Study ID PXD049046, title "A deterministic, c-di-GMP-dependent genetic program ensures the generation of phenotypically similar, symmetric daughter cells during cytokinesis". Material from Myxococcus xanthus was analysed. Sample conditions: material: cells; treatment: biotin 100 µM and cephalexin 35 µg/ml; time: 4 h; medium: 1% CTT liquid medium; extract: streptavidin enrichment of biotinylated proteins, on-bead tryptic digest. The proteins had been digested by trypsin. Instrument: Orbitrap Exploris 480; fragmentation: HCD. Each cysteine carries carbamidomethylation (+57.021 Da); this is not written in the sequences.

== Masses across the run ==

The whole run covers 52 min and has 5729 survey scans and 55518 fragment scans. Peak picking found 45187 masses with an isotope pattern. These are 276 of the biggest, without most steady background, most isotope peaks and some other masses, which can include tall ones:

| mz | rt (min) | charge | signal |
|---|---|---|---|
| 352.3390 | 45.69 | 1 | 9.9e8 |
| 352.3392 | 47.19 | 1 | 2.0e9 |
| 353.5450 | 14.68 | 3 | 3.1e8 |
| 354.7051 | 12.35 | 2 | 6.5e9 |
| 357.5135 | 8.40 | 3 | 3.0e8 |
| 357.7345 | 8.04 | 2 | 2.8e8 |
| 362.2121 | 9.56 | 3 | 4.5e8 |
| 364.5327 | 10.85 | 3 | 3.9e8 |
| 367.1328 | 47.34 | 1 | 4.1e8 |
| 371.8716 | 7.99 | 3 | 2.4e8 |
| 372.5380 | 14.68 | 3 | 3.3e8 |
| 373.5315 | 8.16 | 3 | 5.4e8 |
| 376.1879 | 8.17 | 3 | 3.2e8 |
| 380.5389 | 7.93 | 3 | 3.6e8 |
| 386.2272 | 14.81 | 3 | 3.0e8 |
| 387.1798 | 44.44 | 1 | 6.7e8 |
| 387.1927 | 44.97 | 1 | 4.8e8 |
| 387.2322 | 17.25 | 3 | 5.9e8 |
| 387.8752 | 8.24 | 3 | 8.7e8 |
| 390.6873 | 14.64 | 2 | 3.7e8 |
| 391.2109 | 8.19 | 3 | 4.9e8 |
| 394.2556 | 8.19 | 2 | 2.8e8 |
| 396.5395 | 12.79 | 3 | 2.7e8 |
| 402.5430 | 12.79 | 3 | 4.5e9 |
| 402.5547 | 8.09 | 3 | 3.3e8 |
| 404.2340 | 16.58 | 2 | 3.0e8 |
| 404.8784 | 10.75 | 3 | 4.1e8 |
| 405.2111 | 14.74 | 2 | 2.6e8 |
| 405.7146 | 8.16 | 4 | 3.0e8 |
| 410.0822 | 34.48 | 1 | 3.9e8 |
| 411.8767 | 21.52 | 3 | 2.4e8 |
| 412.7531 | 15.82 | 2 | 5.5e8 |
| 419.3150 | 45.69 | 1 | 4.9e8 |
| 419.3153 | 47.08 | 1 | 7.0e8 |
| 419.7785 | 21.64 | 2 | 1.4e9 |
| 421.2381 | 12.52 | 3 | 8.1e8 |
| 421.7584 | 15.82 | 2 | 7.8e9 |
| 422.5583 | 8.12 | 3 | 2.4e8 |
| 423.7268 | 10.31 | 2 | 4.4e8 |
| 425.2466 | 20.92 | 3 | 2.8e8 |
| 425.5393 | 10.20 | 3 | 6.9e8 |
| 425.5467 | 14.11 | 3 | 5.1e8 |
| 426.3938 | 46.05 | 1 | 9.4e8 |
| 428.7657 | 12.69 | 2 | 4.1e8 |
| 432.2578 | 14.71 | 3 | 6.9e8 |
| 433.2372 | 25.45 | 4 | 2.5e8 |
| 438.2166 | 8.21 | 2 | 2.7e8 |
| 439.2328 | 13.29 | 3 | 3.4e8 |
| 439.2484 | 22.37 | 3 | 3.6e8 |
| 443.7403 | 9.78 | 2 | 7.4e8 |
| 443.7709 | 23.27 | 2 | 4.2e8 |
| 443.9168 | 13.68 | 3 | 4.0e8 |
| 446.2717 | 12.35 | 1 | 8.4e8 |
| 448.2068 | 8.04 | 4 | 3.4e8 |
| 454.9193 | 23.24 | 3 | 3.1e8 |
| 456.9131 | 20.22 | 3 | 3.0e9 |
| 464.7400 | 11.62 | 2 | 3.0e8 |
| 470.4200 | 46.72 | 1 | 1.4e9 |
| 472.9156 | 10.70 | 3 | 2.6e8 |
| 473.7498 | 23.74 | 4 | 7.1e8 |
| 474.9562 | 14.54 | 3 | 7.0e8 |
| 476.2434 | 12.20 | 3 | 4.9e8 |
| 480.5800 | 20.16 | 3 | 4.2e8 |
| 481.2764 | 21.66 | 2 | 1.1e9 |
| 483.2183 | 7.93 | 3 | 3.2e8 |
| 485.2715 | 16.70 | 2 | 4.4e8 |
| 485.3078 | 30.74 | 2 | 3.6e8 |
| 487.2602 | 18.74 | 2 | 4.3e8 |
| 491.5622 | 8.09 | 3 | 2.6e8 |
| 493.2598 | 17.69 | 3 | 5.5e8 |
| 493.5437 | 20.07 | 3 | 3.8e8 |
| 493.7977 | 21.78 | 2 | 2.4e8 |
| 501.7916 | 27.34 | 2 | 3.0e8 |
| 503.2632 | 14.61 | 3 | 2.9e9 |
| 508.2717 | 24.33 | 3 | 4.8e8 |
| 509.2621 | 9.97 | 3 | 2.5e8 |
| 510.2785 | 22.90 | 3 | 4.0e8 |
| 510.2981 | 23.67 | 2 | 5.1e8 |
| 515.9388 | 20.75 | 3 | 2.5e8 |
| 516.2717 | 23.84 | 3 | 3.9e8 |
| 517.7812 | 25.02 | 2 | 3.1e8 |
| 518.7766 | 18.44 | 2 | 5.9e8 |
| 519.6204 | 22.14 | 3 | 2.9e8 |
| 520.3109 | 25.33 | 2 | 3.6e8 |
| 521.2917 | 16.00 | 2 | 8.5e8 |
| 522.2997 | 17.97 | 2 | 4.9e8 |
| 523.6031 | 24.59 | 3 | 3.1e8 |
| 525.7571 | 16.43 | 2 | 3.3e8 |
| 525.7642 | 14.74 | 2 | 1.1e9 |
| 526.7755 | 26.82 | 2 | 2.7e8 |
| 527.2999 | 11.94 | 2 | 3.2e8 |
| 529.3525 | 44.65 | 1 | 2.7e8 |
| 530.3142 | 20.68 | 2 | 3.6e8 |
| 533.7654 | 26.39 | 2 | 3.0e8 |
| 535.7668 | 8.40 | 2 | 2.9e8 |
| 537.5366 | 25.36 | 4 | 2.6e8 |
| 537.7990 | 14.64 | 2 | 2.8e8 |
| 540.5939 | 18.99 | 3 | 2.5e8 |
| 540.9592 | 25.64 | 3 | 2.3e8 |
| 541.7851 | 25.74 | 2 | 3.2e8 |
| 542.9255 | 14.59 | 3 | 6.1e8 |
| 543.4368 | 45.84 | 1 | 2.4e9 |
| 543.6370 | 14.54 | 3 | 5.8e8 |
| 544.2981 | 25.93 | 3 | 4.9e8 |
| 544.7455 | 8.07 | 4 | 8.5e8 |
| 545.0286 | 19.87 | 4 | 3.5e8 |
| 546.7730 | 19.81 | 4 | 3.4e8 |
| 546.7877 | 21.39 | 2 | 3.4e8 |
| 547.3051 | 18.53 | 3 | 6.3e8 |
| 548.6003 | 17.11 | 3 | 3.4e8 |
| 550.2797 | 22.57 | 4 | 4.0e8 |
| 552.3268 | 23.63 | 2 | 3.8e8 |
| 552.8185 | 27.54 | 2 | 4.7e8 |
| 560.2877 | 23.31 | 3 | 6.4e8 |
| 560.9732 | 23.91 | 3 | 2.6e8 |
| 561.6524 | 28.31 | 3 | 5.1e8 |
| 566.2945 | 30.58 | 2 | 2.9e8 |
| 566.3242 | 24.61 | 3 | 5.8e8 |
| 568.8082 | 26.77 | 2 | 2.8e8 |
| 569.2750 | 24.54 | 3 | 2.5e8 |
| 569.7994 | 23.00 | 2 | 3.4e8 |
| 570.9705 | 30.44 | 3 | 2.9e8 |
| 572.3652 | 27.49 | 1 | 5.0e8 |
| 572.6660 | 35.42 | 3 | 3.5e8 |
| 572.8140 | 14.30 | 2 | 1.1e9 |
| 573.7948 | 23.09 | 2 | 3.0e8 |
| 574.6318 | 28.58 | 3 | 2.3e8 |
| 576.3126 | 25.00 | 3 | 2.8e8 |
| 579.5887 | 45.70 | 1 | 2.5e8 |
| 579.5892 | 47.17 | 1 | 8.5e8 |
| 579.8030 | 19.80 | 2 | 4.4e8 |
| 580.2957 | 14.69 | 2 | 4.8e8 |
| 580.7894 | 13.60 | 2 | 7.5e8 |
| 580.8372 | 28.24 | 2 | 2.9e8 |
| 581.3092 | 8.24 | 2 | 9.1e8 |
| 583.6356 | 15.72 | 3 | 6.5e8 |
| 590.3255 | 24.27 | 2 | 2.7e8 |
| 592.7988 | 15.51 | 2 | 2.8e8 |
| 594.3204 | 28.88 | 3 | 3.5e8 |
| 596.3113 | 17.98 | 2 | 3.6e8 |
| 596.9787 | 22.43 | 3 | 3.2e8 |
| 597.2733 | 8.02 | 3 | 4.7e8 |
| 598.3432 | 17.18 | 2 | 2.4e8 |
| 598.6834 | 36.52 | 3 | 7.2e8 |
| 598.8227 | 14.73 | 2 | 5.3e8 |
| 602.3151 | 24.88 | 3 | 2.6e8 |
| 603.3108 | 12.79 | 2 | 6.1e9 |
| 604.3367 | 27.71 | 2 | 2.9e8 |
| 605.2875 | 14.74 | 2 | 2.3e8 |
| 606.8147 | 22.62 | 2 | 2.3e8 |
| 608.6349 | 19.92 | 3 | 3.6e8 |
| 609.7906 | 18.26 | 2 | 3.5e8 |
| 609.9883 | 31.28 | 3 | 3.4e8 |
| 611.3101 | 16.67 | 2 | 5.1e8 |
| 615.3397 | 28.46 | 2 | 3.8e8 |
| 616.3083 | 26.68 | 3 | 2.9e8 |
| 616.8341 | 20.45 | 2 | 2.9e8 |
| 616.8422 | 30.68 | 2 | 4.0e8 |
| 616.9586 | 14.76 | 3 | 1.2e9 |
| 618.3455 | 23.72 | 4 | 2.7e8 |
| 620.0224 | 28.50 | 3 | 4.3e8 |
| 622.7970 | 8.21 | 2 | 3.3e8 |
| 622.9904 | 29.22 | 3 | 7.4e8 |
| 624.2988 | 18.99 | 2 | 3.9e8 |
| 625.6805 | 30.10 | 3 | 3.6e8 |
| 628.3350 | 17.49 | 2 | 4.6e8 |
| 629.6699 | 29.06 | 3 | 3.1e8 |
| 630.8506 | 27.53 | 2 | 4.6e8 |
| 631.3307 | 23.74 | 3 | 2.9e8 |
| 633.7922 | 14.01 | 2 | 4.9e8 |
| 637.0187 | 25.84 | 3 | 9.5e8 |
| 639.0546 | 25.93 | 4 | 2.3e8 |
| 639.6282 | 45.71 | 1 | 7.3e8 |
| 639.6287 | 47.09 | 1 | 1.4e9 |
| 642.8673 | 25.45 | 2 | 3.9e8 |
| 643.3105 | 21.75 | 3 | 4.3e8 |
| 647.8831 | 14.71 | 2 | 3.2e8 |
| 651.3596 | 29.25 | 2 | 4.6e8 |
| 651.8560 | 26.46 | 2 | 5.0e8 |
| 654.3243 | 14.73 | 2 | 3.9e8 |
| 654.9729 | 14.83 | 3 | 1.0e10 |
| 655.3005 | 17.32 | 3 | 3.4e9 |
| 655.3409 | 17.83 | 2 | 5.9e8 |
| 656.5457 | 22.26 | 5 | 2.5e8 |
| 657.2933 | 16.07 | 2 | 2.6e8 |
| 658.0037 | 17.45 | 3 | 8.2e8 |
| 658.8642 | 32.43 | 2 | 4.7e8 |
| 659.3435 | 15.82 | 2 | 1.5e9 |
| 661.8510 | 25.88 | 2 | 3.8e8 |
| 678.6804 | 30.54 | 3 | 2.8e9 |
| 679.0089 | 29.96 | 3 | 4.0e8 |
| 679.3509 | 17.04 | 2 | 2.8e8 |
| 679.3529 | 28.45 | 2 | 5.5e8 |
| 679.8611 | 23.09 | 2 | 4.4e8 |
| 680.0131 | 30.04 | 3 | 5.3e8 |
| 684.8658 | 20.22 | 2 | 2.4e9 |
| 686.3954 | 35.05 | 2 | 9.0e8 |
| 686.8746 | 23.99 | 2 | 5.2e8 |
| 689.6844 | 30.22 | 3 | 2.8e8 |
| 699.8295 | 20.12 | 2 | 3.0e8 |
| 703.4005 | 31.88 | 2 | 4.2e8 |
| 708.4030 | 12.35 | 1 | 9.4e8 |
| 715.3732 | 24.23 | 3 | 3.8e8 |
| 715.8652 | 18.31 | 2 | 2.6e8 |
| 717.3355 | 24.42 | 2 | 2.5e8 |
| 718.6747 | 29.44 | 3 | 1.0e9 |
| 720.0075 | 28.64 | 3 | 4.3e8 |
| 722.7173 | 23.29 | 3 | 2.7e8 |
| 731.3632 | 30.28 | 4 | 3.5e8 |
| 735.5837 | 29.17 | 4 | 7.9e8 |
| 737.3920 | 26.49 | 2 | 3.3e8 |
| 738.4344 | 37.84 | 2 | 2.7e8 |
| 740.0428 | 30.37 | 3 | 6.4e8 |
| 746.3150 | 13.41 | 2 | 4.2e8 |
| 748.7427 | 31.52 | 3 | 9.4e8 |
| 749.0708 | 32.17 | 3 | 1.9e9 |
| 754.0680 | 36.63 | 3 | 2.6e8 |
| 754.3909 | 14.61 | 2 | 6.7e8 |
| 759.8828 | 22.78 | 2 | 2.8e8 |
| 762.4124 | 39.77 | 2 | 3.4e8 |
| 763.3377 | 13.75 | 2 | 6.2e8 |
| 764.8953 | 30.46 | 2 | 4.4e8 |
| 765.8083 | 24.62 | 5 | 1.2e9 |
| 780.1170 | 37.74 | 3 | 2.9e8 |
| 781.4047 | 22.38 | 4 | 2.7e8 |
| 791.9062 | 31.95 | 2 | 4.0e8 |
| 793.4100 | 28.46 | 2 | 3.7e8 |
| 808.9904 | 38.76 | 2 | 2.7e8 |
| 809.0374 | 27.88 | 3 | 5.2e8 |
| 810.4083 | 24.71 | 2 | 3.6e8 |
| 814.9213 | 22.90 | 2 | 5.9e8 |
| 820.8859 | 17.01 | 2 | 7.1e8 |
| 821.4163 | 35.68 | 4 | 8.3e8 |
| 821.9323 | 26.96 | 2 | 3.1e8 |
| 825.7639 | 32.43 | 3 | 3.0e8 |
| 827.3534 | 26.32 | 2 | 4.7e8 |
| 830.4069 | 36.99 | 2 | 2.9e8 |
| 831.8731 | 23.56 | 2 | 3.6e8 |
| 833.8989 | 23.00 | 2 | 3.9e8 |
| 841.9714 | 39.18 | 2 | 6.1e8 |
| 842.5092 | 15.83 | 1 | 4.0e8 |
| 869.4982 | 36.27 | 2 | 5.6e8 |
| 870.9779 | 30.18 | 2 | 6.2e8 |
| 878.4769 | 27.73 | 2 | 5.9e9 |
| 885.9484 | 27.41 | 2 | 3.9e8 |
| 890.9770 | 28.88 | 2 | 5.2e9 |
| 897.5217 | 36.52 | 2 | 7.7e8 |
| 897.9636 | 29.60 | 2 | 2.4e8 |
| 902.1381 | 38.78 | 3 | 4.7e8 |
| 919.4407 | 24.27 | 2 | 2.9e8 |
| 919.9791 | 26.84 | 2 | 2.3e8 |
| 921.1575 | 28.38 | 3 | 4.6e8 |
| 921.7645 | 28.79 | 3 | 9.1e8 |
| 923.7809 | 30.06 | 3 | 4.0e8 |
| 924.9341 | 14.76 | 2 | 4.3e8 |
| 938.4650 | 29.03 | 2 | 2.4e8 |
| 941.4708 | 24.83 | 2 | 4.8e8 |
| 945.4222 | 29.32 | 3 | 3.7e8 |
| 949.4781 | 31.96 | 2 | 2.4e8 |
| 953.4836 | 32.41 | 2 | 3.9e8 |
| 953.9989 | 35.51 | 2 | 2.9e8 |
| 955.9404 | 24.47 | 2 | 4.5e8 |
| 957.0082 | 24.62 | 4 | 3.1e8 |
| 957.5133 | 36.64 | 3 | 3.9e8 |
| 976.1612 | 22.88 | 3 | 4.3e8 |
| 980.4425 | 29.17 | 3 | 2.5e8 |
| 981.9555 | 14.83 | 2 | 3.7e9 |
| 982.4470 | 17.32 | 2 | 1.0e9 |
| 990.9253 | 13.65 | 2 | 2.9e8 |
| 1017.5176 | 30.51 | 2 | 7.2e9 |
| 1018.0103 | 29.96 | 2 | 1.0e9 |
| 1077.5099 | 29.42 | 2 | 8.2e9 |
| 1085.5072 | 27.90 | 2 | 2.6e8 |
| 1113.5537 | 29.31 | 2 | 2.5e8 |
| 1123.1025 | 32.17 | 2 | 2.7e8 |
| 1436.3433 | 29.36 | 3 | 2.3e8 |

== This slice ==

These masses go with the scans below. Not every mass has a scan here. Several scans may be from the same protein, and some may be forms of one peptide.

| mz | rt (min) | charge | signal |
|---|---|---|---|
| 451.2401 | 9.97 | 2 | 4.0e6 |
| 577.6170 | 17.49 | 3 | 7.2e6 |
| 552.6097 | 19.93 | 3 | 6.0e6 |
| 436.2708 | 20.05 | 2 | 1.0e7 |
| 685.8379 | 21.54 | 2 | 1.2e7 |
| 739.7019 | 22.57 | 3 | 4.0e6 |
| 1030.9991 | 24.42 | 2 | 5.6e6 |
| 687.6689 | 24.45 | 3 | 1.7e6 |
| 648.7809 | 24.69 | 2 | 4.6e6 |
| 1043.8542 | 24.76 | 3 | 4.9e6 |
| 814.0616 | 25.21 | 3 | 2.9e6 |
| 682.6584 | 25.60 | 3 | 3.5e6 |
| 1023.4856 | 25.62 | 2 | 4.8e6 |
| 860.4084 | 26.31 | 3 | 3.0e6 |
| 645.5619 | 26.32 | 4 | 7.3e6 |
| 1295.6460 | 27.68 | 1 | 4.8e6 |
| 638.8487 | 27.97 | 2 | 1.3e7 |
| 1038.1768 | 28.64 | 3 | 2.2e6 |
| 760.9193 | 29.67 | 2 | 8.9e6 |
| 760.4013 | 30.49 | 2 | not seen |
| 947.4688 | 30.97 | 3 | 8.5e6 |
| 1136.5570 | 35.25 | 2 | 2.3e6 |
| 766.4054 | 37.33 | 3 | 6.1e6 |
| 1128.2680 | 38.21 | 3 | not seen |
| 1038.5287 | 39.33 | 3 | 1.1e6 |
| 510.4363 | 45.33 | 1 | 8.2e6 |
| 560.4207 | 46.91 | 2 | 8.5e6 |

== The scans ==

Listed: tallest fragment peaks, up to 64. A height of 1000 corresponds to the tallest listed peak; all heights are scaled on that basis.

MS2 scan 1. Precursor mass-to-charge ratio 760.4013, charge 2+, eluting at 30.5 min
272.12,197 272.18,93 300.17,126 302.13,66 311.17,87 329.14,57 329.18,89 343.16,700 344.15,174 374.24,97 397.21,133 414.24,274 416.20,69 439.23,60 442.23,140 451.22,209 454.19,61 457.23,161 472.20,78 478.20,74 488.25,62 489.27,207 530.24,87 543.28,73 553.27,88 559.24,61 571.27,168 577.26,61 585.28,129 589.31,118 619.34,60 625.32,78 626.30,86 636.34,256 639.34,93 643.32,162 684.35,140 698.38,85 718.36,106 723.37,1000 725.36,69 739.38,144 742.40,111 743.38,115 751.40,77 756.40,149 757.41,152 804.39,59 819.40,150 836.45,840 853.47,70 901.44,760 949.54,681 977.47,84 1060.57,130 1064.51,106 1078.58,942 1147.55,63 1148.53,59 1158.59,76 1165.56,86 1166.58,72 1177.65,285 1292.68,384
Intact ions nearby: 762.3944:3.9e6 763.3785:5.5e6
Match: AGVDVELLSFDQVK [confident]
Interpreted peaks: y3 (374.24); y4 (489.27); y5 (636.34); y6 (723.37); y7 (836.45); y8 (949.54); y9 (1078.58); y10 (1177.65); y11 (1292.68); b4 (343.16); b5 (442.23); b6 (571.27); b7 (684.35); y9-H2O (1060.57); b6-H2O (553.27); a5 (414.24); a6 (543.28); precursor-H2O^2+ (751.40); internal GVD (272.12); internal SFDQ (478.20)

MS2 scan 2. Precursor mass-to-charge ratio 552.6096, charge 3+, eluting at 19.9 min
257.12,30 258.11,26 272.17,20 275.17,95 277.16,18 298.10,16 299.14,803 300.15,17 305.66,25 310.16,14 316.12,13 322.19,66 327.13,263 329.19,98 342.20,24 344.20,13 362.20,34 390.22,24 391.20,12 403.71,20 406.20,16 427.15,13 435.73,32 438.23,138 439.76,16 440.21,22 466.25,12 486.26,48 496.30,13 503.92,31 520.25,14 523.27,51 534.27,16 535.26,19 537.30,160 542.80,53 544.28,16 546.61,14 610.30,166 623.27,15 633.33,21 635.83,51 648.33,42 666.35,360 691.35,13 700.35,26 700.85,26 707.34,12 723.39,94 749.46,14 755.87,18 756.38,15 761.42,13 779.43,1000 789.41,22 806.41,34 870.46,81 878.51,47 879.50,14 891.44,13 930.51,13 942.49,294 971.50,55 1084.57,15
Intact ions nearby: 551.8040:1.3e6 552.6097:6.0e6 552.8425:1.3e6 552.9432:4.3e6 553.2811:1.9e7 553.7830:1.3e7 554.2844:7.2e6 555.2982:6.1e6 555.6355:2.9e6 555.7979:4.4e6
Match: GAQEGELTFISGHPGR [confident]
Interpreted peaks: y3 (329.19); y4 (466.25); y5 (523.27); y6 (610.30); y6^2+ (305.66); y7 (723.39); y7^2+ (362.20); y8 (870.46); y8^2+ (435.73); y9 (971.50); y9^2+ (486.26); y10^2+ (542.80); y12^2+ (635.83); y13^2+ (700.35); b3 (257.12); y13-H2O^2+ (691.35); y14-NH3^2+ (755.87); precursor-H2O^3+ (546.61)
Further peaks fit a co-eluting peptide: YYIEVYGAK, charge 2, m/z 553.28; its peaks: y3 (275.17); b2 (327.13); y4 (438.23); y5 (537.30); y6 (666.35); y7 (779.43); y8 (942.49)

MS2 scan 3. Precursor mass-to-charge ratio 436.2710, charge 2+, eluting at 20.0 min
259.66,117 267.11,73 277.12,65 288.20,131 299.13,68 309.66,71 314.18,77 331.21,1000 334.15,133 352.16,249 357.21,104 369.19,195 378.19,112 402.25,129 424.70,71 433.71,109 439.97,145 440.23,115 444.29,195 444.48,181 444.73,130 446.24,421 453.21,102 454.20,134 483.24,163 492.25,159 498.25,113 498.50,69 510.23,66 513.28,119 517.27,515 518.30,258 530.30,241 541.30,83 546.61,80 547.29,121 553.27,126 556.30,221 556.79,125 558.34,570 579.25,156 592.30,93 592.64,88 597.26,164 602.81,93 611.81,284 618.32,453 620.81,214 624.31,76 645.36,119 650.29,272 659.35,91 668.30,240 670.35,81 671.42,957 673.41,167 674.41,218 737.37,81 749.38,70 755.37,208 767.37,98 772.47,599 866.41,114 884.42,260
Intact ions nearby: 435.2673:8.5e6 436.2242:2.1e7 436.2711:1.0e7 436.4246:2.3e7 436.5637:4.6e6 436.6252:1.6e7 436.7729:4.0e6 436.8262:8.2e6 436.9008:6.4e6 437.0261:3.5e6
Match: VTLNLGVR [confident]
Interpreted peaks: y3 (331.21); y4 (444.29); y5 (558.34); y6 (671.42); y7 (772.47); y3-NH3 (314.18); y5-NH3 (541.30)
Further peaks fit a co-eluting peptide: GIDVHTGSAVEKVEHTADGVR, charge 5, m/z 436.22; its peaks: y4 (446.24); y5 (517.27); y6 (618.32); y7 (755.37); b8 (767.37); y8 (884.42)

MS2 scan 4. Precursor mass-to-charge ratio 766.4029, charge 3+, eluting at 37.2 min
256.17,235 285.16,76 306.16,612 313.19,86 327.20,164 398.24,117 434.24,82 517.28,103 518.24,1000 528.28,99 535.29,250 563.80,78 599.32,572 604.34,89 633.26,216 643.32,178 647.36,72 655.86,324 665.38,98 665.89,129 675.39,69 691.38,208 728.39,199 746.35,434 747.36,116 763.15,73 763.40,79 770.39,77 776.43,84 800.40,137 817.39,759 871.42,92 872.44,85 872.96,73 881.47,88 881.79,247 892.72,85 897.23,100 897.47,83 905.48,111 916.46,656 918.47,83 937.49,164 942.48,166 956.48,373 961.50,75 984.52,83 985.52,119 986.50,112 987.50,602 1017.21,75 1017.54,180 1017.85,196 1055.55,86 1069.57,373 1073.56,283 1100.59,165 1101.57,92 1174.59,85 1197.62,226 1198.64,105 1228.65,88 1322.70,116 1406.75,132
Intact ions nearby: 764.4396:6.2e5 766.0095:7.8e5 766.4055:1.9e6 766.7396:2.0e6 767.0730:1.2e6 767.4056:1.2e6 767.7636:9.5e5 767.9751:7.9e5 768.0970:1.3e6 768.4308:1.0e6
Match: AAIAASKDPMIQLAVALDPDMR [confident]
Interpreted peaks: y2 (306.16); y4 (518.24); y5 (633.26); y6 (746.35); y7 (817.39); y8 (916.46); y9 (987.50); y10 (1100.59); y11 (1228.65); b3 (256.17); b4 (327.20); b5 (398.24); b8 (728.39); b10 (956.48); b11 (1069.57); b11^2+ (535.29); b12 (1197.62); b12^2+ (599.32); b13^2+ (655.86); b14^2+ (691.38); b16^2+ (776.43); internal QLA (313.19)

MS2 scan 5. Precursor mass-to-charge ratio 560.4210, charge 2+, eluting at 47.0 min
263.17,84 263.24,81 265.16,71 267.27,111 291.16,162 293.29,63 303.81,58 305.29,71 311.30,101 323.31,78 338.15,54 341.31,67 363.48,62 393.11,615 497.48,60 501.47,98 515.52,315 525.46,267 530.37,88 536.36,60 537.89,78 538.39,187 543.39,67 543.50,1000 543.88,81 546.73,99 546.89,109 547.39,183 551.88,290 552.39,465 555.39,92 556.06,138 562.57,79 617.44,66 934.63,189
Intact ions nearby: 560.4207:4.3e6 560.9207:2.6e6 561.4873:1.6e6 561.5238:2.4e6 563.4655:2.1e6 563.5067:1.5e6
Match: not identified

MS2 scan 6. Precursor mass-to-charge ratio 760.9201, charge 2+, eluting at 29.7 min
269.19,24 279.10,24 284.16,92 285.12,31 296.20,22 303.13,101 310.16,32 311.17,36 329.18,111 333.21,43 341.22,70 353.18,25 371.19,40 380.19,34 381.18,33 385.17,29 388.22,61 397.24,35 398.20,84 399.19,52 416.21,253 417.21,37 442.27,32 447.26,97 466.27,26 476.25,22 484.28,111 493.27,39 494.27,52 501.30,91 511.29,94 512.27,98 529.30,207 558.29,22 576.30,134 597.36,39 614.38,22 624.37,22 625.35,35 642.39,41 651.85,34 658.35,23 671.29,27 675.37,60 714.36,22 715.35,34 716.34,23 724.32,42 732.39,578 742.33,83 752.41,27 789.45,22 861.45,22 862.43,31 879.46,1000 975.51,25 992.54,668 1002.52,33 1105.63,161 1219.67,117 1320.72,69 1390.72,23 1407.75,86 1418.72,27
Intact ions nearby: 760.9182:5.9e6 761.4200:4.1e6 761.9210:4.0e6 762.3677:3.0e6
Match: ISTNLLFGVENSVK [confident]
Interpreted peaks: y3 (333.21); y4 (447.26); y5 (576.30); y6 (675.37); y7 (732.39); y8 (879.46); y9 (992.54); y10 (1105.63); y11 (1219.67); y12 (1320.72); y13 (1407.75); b4 (416.21); b5 (529.30); b7 (789.45); y5-H2O (558.29); y8-H2O (861.45); y8-NH3 (862.43); y9-NH3 (975.51); y12-H2O^2+ (651.85); y13-NH3 (1390.72); b3-H2O (284.16); b4-H2O (398.20); b4-NH3 (399.19); b5-H2O (511.29); b5-NH3 (512.27); b6-H2O (624.37); b6-NH3 (625.35); a4 (388.22); a5 (501.30); precursor-NH3^2+ (752.41); internal STN-H2O (285.12); internal STN (303.13); internal TNL-H2O (311.17); internal TNL (329.18); internal NLL (341.22); internal TNLL (442.27)

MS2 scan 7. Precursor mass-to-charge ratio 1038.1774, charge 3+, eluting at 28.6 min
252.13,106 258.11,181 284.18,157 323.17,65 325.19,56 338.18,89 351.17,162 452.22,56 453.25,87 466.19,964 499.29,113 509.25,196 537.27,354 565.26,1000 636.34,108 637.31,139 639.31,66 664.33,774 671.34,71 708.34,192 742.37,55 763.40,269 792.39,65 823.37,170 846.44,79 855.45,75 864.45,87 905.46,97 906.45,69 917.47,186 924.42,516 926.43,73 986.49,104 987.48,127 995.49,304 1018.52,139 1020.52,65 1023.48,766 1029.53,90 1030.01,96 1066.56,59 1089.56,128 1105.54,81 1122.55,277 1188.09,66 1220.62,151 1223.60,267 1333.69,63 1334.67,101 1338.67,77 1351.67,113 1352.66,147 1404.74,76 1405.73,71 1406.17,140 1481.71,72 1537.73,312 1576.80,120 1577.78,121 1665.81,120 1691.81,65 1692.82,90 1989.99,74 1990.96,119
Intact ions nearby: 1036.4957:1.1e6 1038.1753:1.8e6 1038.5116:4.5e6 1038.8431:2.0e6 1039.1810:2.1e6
Match: [-17.0265]-QPAADVVVTATSPNLQGEQTVVTDAQGNYR [confident]
Interpreted peaks: y2 (338.18); y3 (452.22); y4 (509.25); y5 (637.31); y6 (708.34); y7 (823.37); y8 (924.42); y9 (1023.48); y10 (1122.55); y11 (1223.60); y12 (1351.67); y14 (1537.73); y18^2+ (995.49); b4 (351.17); b5 (466.19); b6 (565.26); b7 (664.33); b8 (763.40); b9 (864.45); b13 (1220.62); b14 (1334.67); b20 (1990.96); y18-H2O^2+ (986.49); b9-H2O (846.44); b10-H2O (917.47); b11-H2O (1018.52); b12-H2O (1105.54); a3 (252.13); a4 (323.17); a6 (537.27); a7 (636.34); internal EQ (258.11); internal PNL (325.19); internal PNLQ (453.25); internal PNLQGE (639.31); y12 13C (1352.66)
Further peaks fit a co-eluting peptide: GKVVDGDAIMAICTGELVAR, charge 2, m/z 1038.03; its peaks: b5 (499.29); b7 (671.34); b8 (742.37); y13 (1404.74); y16 (1691.81)

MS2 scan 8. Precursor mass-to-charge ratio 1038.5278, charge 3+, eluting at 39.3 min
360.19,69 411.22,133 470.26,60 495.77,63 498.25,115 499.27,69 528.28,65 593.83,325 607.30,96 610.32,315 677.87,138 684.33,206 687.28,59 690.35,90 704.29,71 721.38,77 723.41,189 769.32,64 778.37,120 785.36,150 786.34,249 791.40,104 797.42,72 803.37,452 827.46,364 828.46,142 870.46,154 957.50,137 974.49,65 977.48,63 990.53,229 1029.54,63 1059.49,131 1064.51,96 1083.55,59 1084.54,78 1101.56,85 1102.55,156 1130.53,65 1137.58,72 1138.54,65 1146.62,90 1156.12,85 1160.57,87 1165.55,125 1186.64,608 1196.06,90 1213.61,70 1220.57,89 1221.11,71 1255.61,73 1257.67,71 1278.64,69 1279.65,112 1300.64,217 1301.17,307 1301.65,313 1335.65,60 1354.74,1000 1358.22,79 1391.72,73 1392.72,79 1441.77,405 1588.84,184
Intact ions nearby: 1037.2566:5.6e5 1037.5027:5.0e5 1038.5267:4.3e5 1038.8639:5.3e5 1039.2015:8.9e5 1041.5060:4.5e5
Match: EFNQANVPALEAQLFSPAPVYPELEIAR [probable]
Interpreted peaks: y7 (827.46); y8 (990.53); y8^2+ (495.77); y10 (1186.64); y10^2+ (593.83); y11 (1257.67); y12 (1354.74); y12^2+ (677.87); y13 (1441.77); y13^2+ (721.38); y14 (1588.84); y21^2+ (1156.12); b6 (704.29); b7 (803.37); b10 (1084.54); b6-NH3 (687.28); b7-H2O (785.36); b7-NH3 (786.34); internal PVY (360.19); internal PALE (411.22)

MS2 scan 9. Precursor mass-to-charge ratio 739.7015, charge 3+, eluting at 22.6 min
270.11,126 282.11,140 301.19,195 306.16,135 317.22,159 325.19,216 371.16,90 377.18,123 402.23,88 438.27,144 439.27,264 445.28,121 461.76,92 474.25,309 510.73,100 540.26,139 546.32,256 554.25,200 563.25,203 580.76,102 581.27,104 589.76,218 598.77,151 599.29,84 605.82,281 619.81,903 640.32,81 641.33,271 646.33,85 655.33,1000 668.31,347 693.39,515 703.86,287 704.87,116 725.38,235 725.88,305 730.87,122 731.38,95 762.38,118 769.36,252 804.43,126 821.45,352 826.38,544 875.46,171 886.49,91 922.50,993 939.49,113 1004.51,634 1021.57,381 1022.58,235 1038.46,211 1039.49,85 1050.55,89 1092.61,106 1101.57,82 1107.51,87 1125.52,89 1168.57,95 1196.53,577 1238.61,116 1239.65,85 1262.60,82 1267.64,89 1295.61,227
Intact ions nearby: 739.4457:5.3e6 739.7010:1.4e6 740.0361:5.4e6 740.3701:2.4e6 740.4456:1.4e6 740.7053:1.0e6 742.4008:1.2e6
Match: RYGYQTGPDSAVTQFTQVAK [confident]
Interpreted peaks: y3 (317.22); y4 (445.28); y5 (546.32); y6 (693.39); y7 (821.45); y8 (922.50); y8^2+ (461.76); y9 (1021.57); y10 (1092.61); b4 (540.26); b5 (668.31); b6 (769.36); b7 (826.38); b9 (1038.46); b10^2+ (563.25); b11 (1196.53); b11^2+ (598.77); b12 (1295.61); y7-NH3 (804.43); y7-H2O^2+ (402.23); b9-H2O^2+ (510.73); b10-H2O^2+ (554.25); b11-H2O^2+ (589.76); a5 (640.32); internal GPD (270.11); internal TGPD (371.16); internal TQF (377.18)

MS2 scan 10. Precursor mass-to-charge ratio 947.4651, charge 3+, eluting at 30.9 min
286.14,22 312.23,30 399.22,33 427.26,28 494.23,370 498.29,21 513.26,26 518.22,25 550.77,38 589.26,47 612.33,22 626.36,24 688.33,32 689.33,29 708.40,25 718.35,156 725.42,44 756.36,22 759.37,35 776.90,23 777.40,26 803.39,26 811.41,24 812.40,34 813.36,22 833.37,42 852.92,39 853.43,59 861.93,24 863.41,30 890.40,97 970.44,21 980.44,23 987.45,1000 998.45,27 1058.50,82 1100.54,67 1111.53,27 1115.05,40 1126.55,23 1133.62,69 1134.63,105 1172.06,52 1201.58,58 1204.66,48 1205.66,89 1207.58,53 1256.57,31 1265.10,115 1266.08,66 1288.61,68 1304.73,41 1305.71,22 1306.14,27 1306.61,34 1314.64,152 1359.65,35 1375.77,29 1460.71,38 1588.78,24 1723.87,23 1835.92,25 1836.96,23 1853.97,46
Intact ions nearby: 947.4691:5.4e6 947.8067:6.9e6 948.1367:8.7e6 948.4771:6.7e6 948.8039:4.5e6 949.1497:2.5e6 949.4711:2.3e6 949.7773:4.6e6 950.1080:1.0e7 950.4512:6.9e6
Match: VLVDANLGWFHQTASTLPGDGSNLGDR [probable]
Interpreted peaks: y7 (718.35); y8 (833.37); y9 (890.40); y10 (987.45); y10^2+ (494.23); y11 (1100.54); y11^2+ (550.77); y12 (1201.58); y13 (1288.61); y14 (1359.65); y15 (1460.71); y16 (1588.78); y17^2+ (863.41); y20^2+ (1058.50); y21^2+ (1115.05); y22^2+ (1172.06); y23^2+ (1207.58); y24^2+ (1265.10); y25^2+ (1314.64); b3 (312.23); b4 (427.26); b5 (498.29); b6 (612.33); b7 (725.42); b14^2+ (776.90); b17 (1853.97); y10-NH3 (970.44); y24-NH3^2+ (1256.57); b7-NH3 (708.40); b15-H2O^2+ (811.41); b16-NH3 (1723.87); b16-H2O^2+ (861.93); b17-H2O (1835.92); internal VDA (286.14); internal LVDA (399.22); b14^2+ 13C (777.40)

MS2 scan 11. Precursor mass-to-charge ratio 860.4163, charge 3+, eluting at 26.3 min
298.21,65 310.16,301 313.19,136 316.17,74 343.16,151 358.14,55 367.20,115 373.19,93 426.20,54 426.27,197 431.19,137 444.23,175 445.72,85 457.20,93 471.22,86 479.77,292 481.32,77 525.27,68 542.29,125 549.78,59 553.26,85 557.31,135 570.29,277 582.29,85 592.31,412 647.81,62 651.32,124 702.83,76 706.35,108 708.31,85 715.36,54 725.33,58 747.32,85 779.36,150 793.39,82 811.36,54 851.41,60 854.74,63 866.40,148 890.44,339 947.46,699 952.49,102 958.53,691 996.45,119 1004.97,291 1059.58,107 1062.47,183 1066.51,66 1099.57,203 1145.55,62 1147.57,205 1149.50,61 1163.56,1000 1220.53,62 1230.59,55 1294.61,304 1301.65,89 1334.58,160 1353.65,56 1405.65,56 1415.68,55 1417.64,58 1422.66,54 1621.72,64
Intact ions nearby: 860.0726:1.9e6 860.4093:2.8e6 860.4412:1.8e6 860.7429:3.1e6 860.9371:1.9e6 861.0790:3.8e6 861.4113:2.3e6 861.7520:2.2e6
Match: SGSNEFHGSVFANWTPGTLEGTRK [possible]
Interpreted peaks: y9 (958.53); y9^2+ (479.77); y10 (1059.58); b11 (1149.50); b12 (1220.53); b13 (1334.58); b15 (1621.72); b15^2+ (811.36); precursor-NH3^3+ (854.74)
Further peaks fit a co-eluting peptide: IAIQMPSLSPTM[+15.9949]TEGK, charge 2, m/z 860.43; its peaks: b3 (298.21); b4 (426.27); b5 (557.31); y7 (779.36); y8 (866.40); y10 (1066.51); y11 (1163.56); y12 (1294.61); y13 (1422.66)

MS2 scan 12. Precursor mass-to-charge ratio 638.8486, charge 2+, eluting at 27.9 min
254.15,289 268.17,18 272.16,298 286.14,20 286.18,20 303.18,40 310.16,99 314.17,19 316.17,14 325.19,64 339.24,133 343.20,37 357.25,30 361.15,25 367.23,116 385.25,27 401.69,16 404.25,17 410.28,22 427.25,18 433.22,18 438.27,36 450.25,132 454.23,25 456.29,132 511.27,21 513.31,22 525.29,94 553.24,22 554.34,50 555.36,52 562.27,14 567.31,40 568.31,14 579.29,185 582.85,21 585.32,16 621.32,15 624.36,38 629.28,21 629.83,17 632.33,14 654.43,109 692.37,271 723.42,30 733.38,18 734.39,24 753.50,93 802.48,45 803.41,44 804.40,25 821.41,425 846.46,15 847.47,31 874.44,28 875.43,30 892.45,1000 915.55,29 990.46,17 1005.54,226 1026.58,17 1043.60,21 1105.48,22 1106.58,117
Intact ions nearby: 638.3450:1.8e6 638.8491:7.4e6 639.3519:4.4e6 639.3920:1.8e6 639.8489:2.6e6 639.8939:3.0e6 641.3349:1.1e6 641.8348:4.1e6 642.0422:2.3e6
Match: GLTIAELEFQR [confident]
Interpreted peaks: y2 (303.18); y3 (450.25); y4 (579.29); y5 (692.37); y6 (821.41); y7 (892.45); y8 (1005.54); y9 (1106.58); b3 (272.16); b4 (385.25); b6 (585.32); y3-NH3 (433.22); y4-NH3 (562.27); y7-H2O (874.44); y7-NH3 (875.43); b3-H2O (254.15); b4-H2O (367.23); b5-H2O (438.27); b6-H2O (567.31); a4 (357.25); internal TIA-H2O (268.17); internal TIA (286.18); internal IAE (314.17); internal IAEL (427.25)
Further peaks fit a co-eluting peptide: LAMLLTGAESLR, charge 2, m/z 637.86; its peaks: b3 (316.17); y6 (632.33); y7 (733.38); y8 (846.46)

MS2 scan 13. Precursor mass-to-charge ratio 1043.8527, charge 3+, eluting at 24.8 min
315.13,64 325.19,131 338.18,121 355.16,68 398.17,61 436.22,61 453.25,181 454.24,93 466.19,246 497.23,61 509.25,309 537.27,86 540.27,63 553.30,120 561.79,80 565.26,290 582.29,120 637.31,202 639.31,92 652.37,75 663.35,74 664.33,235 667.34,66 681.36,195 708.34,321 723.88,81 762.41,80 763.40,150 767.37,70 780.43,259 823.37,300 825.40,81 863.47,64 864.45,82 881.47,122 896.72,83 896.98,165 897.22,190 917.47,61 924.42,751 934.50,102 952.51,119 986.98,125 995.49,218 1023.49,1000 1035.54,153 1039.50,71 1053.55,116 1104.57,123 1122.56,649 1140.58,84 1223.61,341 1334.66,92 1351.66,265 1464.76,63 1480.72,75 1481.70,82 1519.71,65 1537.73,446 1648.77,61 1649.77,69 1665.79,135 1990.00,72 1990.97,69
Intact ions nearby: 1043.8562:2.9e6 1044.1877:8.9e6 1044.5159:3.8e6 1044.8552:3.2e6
Compared with scan 7, this peptide measures about 17.03 Da heavier. Recurring here: that scan's y6, y7, y8, y9, y10, y11, y14 and y18^2+. Shifted by that mass: scan 7's b6 to 582.29, b7 to 681.36, b8 to 780.43, b9 to 881.47.
Match: QPAADVVVTATSPNLQGEQTVVTDAQGNYR [confident]
Interpreted peaks: y2 (338.18); y4 (509.25); y5 (637.31); y6 (708.34); y7 (823.37); y8 (924.42); y9 (1023.49); y10 (1122.56); y11 (1223.61); y14 (1537.73); y15 (1665.79); y18^2+ (995.49); b6 (582.29); b7 (681.36); b8 (780.43); b9 (881.47); b10 (952.51); b11 (1053.55); b12 (1140.58); b15 (1464.76); y12-H2O^2+ (667.34); y14-H2O (1519.71); y15-NH3 (1648.77); y18-NH3^2+ (986.98); b5-NH3 (466.19); b6-NH3 (565.26); b7-H2O (663.35); b7-NH3 (664.33); b8-H2O (762.41); b8-NH3 (763.40); b9-H2O (863.47); b9-NH3 (864.45); b10-H2O (934.50); b11-H2O (1035.54); b14-NH3 (1334.66); b20-NH3 (1990.97); internal QGE (315.13); internal PNL (325.19); internal PAAD (355.16); internal PNLQ (453.25); internal PAADVV (553.30); internal PNLQGE (639.31); y15-NH3 13C (1649.77)

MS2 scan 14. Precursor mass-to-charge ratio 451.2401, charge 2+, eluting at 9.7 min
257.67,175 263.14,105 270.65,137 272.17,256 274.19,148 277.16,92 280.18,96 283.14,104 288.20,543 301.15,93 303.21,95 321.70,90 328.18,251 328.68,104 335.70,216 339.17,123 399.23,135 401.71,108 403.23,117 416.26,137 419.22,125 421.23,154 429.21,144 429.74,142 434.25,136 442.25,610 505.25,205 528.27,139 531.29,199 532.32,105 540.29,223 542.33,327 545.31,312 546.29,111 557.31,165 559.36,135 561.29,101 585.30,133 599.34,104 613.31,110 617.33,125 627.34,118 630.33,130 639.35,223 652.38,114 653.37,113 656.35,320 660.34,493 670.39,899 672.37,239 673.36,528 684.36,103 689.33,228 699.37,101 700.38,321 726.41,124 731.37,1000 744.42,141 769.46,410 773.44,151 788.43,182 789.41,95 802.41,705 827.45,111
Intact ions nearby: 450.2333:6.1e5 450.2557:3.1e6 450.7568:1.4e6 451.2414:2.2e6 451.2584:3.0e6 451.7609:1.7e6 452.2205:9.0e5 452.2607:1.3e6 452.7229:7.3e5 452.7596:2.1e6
Match: VAAEQDLR [confident]
Interpreted peaks: y2 (288.20); y3 (403.23); y4 (531.29); y5 (660.34); y6 (731.37); y7 (802.41); y7^2+ (401.71)

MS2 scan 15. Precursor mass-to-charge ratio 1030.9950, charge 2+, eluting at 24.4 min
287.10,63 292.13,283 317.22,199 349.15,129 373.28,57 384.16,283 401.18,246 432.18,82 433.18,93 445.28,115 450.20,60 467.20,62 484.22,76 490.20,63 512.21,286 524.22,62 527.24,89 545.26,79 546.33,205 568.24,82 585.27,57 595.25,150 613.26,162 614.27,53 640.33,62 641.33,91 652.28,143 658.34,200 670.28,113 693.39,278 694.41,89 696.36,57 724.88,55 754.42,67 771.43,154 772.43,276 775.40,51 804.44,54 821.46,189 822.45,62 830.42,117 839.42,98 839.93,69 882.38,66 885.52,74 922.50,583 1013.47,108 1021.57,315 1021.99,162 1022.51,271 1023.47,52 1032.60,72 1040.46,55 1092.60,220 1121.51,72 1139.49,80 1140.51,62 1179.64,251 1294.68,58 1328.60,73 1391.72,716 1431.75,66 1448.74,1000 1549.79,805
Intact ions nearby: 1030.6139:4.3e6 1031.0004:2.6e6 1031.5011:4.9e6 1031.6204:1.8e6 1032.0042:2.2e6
Against scan 9, this peptide measures about 156.11 Da lighter. Shared peaks include that scan's y3, y4, y5, y6, y7, y8, y9 and y10. Shifted by that mass: scan 9's b4 to 384.16 (b3 here), b5 to 512.21 (b4 here), b6 to 613.26 (b5 here), b7 to 670.28 (b6 here), b12 to 1139.49 (b11 here).
Match: YGYQTGPDSAVTQFTQVAK [confident]
Interpreted peaks: y3 (317.22); y4 (445.28); y5 (546.33); y6 (693.39); y7 (821.46); y8 (922.50); y9 (1021.57); y10 (1092.60); y11 (1179.64); y12 (1294.68); y13 (1391.72); y13^2+ (696.36); y14 (1448.74); y14^2+ (724.88); y15 (1549.79); y15^2+ (775.40); y16^2+ (839.42); b3 (384.16); b4 (512.21); b5 (613.26); b6 (670.28); b11 (1139.49); y7-NH3 (804.44); y16-H2O^2+ (830.42); b5-H2O (595.25); b6-H2O (652.28); b11-H2O (1121.51); a4 (484.22); precursor-H2O^2+ (1021.99); internal YQ (292.13); internal GYQ (349.15); internal GYQT (450.20)

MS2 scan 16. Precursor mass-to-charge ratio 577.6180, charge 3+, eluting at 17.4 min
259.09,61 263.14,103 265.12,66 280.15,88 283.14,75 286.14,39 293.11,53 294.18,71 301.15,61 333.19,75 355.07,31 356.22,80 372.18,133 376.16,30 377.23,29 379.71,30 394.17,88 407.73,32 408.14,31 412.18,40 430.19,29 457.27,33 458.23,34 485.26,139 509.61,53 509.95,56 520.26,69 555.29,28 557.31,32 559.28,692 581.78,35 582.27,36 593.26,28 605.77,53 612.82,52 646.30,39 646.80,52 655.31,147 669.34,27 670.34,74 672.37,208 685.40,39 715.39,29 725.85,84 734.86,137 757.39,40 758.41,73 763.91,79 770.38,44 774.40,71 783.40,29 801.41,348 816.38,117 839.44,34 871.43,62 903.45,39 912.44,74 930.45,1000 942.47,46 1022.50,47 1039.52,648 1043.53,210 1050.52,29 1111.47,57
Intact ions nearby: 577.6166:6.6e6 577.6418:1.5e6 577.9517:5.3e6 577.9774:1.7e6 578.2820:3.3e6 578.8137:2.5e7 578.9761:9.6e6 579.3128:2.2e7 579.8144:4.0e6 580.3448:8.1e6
Match: VYEDGKPATTNNFFK [confident]
Interpreted peaks: y2 (294.18); y4 (555.29); y5 (669.34); y6 (770.38); y7 (871.43); y8 (942.47); y9 (1039.52); y9^2+ (520.26); y11^2+ (612.82); y12^2+ (670.34); y13^2+ (734.86); y14^2+ (816.38); b2 (263.14); y9-NH3 (1022.50); y13-H2O^2+ (725.85); internal DGK (301.15); internal NNF (376.16); internal YED (408.14); internal EDGK (430.19)

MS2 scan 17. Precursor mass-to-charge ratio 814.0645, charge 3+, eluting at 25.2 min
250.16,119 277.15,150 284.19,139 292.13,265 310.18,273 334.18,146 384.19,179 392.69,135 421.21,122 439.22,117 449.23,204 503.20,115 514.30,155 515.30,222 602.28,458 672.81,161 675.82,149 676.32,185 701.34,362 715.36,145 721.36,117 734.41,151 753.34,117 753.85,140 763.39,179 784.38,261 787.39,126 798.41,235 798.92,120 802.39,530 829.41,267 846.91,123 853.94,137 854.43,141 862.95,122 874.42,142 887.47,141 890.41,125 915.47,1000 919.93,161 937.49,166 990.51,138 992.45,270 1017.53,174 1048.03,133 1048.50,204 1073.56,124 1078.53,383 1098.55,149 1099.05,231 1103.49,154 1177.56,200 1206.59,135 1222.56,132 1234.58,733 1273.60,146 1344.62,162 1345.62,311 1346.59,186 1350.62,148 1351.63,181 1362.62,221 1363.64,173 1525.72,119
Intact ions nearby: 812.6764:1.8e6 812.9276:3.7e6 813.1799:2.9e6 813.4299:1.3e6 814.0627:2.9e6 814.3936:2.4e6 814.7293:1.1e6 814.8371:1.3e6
Match: ARCDVVTLYQGGQYNLYEYK [probable]
Interpreted peaks: y2 (310.18); y3 (439.22); y5 (715.36); y6 (829.41); y7 (992.45); y9 (1177.56); y10 (1234.58); y11 (1362.62); y12 (1525.72); b4 (503.20); b5 (602.28); b6 (701.34); b7 (802.39); b8 (915.47); b9 (1078.53); b10 (1206.59); b16^2+ (919.93); y3-H2O (421.21); y8-NH3 (1103.49); y11-H2O (1344.62); y11-NH3 (1345.62); y11-H2O^2+ (672.81); b7-H2O (784.38); b7-H2O^2+ (392.69); b8-H2O^2+ (449.23); a8 (887.47); internal LY (277.15); internal YQ (292.13)

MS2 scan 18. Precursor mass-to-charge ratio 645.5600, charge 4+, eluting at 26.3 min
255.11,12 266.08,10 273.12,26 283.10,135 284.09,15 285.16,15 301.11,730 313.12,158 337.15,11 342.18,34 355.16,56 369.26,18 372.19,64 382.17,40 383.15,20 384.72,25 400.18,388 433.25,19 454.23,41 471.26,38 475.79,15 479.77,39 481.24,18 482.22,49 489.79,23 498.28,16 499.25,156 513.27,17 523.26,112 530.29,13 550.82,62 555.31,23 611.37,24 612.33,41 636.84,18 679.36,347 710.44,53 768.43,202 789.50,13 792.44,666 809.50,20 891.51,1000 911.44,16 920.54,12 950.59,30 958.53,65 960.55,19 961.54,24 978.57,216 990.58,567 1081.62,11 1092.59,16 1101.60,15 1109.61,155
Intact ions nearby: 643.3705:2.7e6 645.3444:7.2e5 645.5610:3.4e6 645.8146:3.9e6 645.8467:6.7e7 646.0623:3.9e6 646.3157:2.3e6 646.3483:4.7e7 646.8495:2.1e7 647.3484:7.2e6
Match: SGSNEFHGSVFANWTPGTLEGTRK [possible]
Interpreted peaks: y9 (958.53); y9^2+ (479.77); y10^2+ (530.29); y9-NH3^2+ (471.26)

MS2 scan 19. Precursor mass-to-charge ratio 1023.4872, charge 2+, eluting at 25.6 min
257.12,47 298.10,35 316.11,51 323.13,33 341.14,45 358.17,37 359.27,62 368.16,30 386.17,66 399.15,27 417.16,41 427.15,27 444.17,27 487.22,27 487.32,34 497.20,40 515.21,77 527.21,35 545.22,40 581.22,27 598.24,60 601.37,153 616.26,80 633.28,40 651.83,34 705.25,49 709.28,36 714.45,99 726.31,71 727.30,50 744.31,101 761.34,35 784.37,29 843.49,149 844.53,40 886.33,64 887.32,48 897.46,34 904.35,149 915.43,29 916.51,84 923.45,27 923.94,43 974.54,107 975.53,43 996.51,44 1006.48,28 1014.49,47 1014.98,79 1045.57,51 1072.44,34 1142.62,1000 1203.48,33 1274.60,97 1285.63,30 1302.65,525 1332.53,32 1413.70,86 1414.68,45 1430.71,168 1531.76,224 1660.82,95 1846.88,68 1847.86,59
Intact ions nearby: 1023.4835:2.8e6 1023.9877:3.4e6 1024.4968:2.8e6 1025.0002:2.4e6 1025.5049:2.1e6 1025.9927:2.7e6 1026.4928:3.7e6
Match: AQGEETQCPAMEINQLVK [confident]
Interpreted peaks: y3 (359.27); y4 (487.32); y5 (601.37); y6 (714.45); y7 (843.49); y8 (974.54); y9 (1045.57); y10 (1142.62); y11 (1302.65); y11^2+ (651.83); y12 (1430.71); y13 (1531.76); y14 (1660.82); y16 (1846.88); y16^2+ (923.94); b3 (257.12); b4 (386.17); b5 (515.21); b6 (616.26); b7 (744.31); b8 (904.35); b10 (1072.44); b11 (1203.48); b12 (1332.53); y11-NH3 (1285.63); y12-NH3 (1413.70); y16-NH3^2+ (915.43); b4-H2O (368.16); b5-H2O (497.20); b6-H2O (598.24); b7-H2O (726.31); b7-NH3 (727.30); b8-H2O (886.33); b8-NH3 (887.32); a4 (358.17); a5 (487.22); precursor-H2O^2+ (1014.49); precursor-NH3^2+ (1014.98); internal GEE-H2O (298.10); internal GEE (316.11); internal GEET (417.16); internal QGEE (444.17)

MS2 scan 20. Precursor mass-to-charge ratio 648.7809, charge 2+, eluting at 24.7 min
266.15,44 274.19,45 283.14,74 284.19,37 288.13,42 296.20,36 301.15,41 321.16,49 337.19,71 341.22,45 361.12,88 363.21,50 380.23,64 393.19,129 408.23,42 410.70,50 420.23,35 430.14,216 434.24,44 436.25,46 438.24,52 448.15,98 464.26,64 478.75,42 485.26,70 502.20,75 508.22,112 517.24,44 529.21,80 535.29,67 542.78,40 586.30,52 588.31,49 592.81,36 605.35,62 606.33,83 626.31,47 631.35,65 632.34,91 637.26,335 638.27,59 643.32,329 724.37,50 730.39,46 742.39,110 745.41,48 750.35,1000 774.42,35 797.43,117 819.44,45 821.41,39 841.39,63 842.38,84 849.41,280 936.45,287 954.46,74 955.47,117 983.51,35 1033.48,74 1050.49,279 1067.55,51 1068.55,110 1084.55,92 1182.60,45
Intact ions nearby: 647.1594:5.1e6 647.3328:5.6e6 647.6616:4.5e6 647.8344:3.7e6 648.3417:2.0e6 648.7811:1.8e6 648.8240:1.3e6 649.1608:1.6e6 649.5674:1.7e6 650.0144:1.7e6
Match: DMNSVIEDMSR [confident]
Interpreted peaks: y3 (393.19); y4 (508.22); y5 (637.26); y6 (750.35); y7 (849.41); y8 (936.45); y9 (1050.49); b3 (361.12); b4 (448.15); b4-H2O (430.14); b5-H2O (529.21); internal NSV-H2O (283.14); internal NSV (301.15)

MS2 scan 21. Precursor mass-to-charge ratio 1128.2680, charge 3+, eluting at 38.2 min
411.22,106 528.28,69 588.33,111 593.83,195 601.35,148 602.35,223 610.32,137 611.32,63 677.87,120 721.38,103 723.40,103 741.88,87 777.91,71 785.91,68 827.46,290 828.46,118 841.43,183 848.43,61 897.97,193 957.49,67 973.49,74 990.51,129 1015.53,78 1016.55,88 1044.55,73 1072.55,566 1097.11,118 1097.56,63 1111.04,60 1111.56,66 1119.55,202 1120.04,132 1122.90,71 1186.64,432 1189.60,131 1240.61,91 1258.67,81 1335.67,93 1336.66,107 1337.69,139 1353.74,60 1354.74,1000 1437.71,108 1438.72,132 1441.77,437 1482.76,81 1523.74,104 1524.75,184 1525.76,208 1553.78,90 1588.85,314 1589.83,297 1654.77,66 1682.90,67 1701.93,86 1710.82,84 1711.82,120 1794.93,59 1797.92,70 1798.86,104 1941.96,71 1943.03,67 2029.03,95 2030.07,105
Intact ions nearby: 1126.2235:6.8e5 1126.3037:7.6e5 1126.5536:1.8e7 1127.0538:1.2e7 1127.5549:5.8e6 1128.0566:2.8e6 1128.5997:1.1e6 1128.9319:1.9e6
Against scan 8, this peptide measures about 269.22 Da heavier. Shared peaks include that scan's y8, y10, y10^2+, y12, y12^2+, y13, y13^2+ and y14. Shifted by that mass: scan 8's b10 to 1353.74 (b12 here).
Match: LREFNQANVPALEAQLFSPAPVYPELEIAR [probable]
Interpreted peaks: y7 (827.46); y8 (990.51); y10 (1186.64); y10^2+ (593.83); y12 (1354.74); y12^2+ (677.87); y13 (1441.77); y13^2+ (721.38); y14 (1588.85); y15 (1701.93); y18 (2030.07); y18^2+ (1015.53); b8 (973.49); b9 (1072.55); b12 (1353.74); b13 (1482.76); b13^2+ (741.88); b14 (1553.78); b15^2+ (841.43); b16 (1794.93); b16^2+ (897.97); b18 (2029.03); y12-NH3 (1337.69); y14-H2O^2+ (785.91); internal PALE (411.22); internal PAPVY (528.28)

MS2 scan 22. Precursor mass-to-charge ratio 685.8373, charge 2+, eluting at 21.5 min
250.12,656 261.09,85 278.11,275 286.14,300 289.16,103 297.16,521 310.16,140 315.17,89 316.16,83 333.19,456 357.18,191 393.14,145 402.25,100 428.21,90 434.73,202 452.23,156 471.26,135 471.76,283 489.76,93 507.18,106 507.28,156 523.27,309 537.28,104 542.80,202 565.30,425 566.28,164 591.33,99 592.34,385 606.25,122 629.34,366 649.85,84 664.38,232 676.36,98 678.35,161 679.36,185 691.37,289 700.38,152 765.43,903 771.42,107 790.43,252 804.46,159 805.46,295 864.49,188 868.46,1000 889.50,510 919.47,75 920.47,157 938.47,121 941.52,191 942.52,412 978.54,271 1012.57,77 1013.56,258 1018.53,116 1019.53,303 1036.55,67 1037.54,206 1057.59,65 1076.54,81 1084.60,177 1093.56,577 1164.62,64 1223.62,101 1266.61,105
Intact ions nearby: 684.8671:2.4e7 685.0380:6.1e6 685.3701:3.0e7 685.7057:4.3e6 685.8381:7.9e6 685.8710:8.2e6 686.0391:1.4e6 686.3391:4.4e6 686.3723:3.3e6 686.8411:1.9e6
Match: NYDNVTVYLNR [confident]
Interpreted peaks: y2 (289.16); y3 (402.25); y4 (565.30); y5 (664.38); y6 (765.43); y7 (864.49); y8 (978.54); y9 (1093.56); b2 (278.11); b3 (393.14); b4 (507.18); b5 (606.25); y9-NH3 (1076.54); b2-NH3 (261.09); a2 (250.12)
Further peaks fit a co-eluting peptide: ADVAAHITGTVWK, charge 2, m/z 684.87; its peaks: b3 (286.14); y2 (333.19); b4 (357.18); b5 (428.21); b7 (678.35); y6 (691.37); y7 (804.46); y8 (941.52); b11 (1036.55)

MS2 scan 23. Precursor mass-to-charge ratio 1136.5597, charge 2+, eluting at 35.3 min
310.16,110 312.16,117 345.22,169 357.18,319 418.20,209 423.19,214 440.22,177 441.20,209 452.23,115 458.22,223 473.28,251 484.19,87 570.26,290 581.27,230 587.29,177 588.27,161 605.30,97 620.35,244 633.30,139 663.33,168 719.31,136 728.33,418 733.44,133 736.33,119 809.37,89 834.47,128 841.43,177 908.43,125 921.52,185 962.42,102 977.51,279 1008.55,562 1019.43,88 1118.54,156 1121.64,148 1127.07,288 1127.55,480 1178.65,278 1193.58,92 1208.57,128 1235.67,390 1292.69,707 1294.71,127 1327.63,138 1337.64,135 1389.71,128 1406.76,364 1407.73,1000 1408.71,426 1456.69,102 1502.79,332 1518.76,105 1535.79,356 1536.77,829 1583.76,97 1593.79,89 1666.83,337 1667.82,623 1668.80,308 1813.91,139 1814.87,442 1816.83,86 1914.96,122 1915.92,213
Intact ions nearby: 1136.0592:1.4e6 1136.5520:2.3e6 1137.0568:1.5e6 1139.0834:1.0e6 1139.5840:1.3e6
Match: QDLTFMEN[+0.9840]GGGLSSTLFQVAR [probable] or QDLTFMENGGGLSSTLFQVAR selected as M+1 [unlikely]
Interpreted peaks, assuming the first: y3 (345.22); y4 (473.28); y5 (620.35); y6 (733.44); y7 (834.47); y8 (921.52); y9 (1008.55); y10 (1121.64); y11 (1178.65); y12 (1235.67); y13 (1292.69); y14 (1407.73); y15 (1536.77); y16 (1667.82); y17 (1814.87); y18 (1915.92); b3 (357.18); b4 (458.22); b5 (605.30); b6 (736.33); y14-H2O (1389.71); y15-H2O (1518.76); b4-H2O (440.22); b4-NH3 (441.20); b5-H2O (587.29); b5-NH3 (588.27); b6-NH3 (719.31); b9-H2O (1019.43); precursor-H2O^2+ (1127.55)

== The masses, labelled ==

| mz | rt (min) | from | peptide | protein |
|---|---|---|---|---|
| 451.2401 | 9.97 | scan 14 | VAAEQDLR | Dipeptidyl-peptidase (Q1D5W7) |
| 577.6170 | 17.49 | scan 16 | VYEDGKPATTNNFFK | Dipeptidyl-peptidase (Q1D5W7) |
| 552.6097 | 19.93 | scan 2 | GAQEGELTFISGHPGR | Dipeptidyl-peptidase (Q1D5W7) |
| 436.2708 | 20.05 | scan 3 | VTLNLGVR | oar |
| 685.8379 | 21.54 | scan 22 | NYDNVTVYLNR | oar |
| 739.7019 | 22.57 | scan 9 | RYGYQTGPDSAVTQFTQVAK | oar |
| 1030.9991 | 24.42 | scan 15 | YGYQTGPDSAVTQFTQVAK | oar |
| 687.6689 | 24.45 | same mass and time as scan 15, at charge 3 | YGYQTGPDSAVTQFTQVAK | oar |
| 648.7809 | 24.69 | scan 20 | DMNSVIEDMSR | oar |
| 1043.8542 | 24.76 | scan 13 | QPAADVVVTATSPNLQGEQTVVTDAQGNYR | oar |
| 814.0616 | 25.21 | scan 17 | ARCDVVTLYQGGQYNLYEYK | Dipeptidyl-peptidase (Q1D5W7) |
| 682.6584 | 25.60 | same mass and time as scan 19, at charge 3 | AQGEETQCPAMEINQLVK | Dipeptidyl-peptidase (Q1D5W7) |
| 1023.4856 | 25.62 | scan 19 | AQGEETQCPAMEINQLVK | Dipeptidyl-peptidase (Q1D5W7) |
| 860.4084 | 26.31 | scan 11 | SGSNEFHGSVFANWTPGTLEGTRK (uncertain) | oar, if the peptide is right |
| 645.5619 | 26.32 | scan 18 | SGSNEFHGSVFANWTPGTLEGTRK (uncertain) | oar, if the peptide is right |
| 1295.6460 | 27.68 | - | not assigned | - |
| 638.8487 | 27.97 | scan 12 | GLTIAELEFQR | Dipeptidyl-peptidase (Q1D5W7) |
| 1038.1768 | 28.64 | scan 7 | [-17.0265]-QPAADVVVTATSPNLQGEQTVVTDAQGNYR | oar |
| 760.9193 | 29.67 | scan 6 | ISTNLLFGVENSVK | Dipeptidyl-peptidase (Q1D5W7) |
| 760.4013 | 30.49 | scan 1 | AGVDVELLSFDQVK | oar |
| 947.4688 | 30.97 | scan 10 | VLVDANLGWFHQTASTLPGDGSNLGDR | oar |
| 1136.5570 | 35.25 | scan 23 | QDLTFMEN[+0.9840]GGGLSSTLFQVAR | Dipeptidyl-peptidase (Q1D5W7) |
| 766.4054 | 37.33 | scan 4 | AAIAASKDPMIQLAVALDPDMR | Dipeptidyl-peptidase (Q1D5W7) |
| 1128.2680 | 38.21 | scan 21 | LREFNQANVPALEAQLFSPAPVYPELEIAR | Dipeptidyl-peptidase (Q1D5W7) |
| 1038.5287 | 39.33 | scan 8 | EFNQANVPALEAQLFSPAPVYPELEIAR | Dipeptidyl-peptidase (Q1D5W7) |
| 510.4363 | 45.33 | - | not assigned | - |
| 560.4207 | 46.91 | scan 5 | not assigned | - |

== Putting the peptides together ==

- Scans 1, 3, 7, 9, 10, 13, 15, 20 and 22: 8 peptides of TonB-dependent transporter Oar (oar, P38370). These scans cover residues 42-71, 436-462, 545-558, 586-605, 625-632, 790-800 and 825-835 of its 1061 residues. Scans 11 and 18 may belong here too.
- Scans 2, 4, 6, 8, 12, 14, 16, 17, 19, 21 and 23: 11 peptides of Dipeptidyl-peptidase (MXAN_3774, Q1D5W7). These scans cover residues 118-135, 177-196, 235-249, 254-269, 273-283, 314-327, 346-353, 385-405, 422-451 and 507-528 of its 714 residues.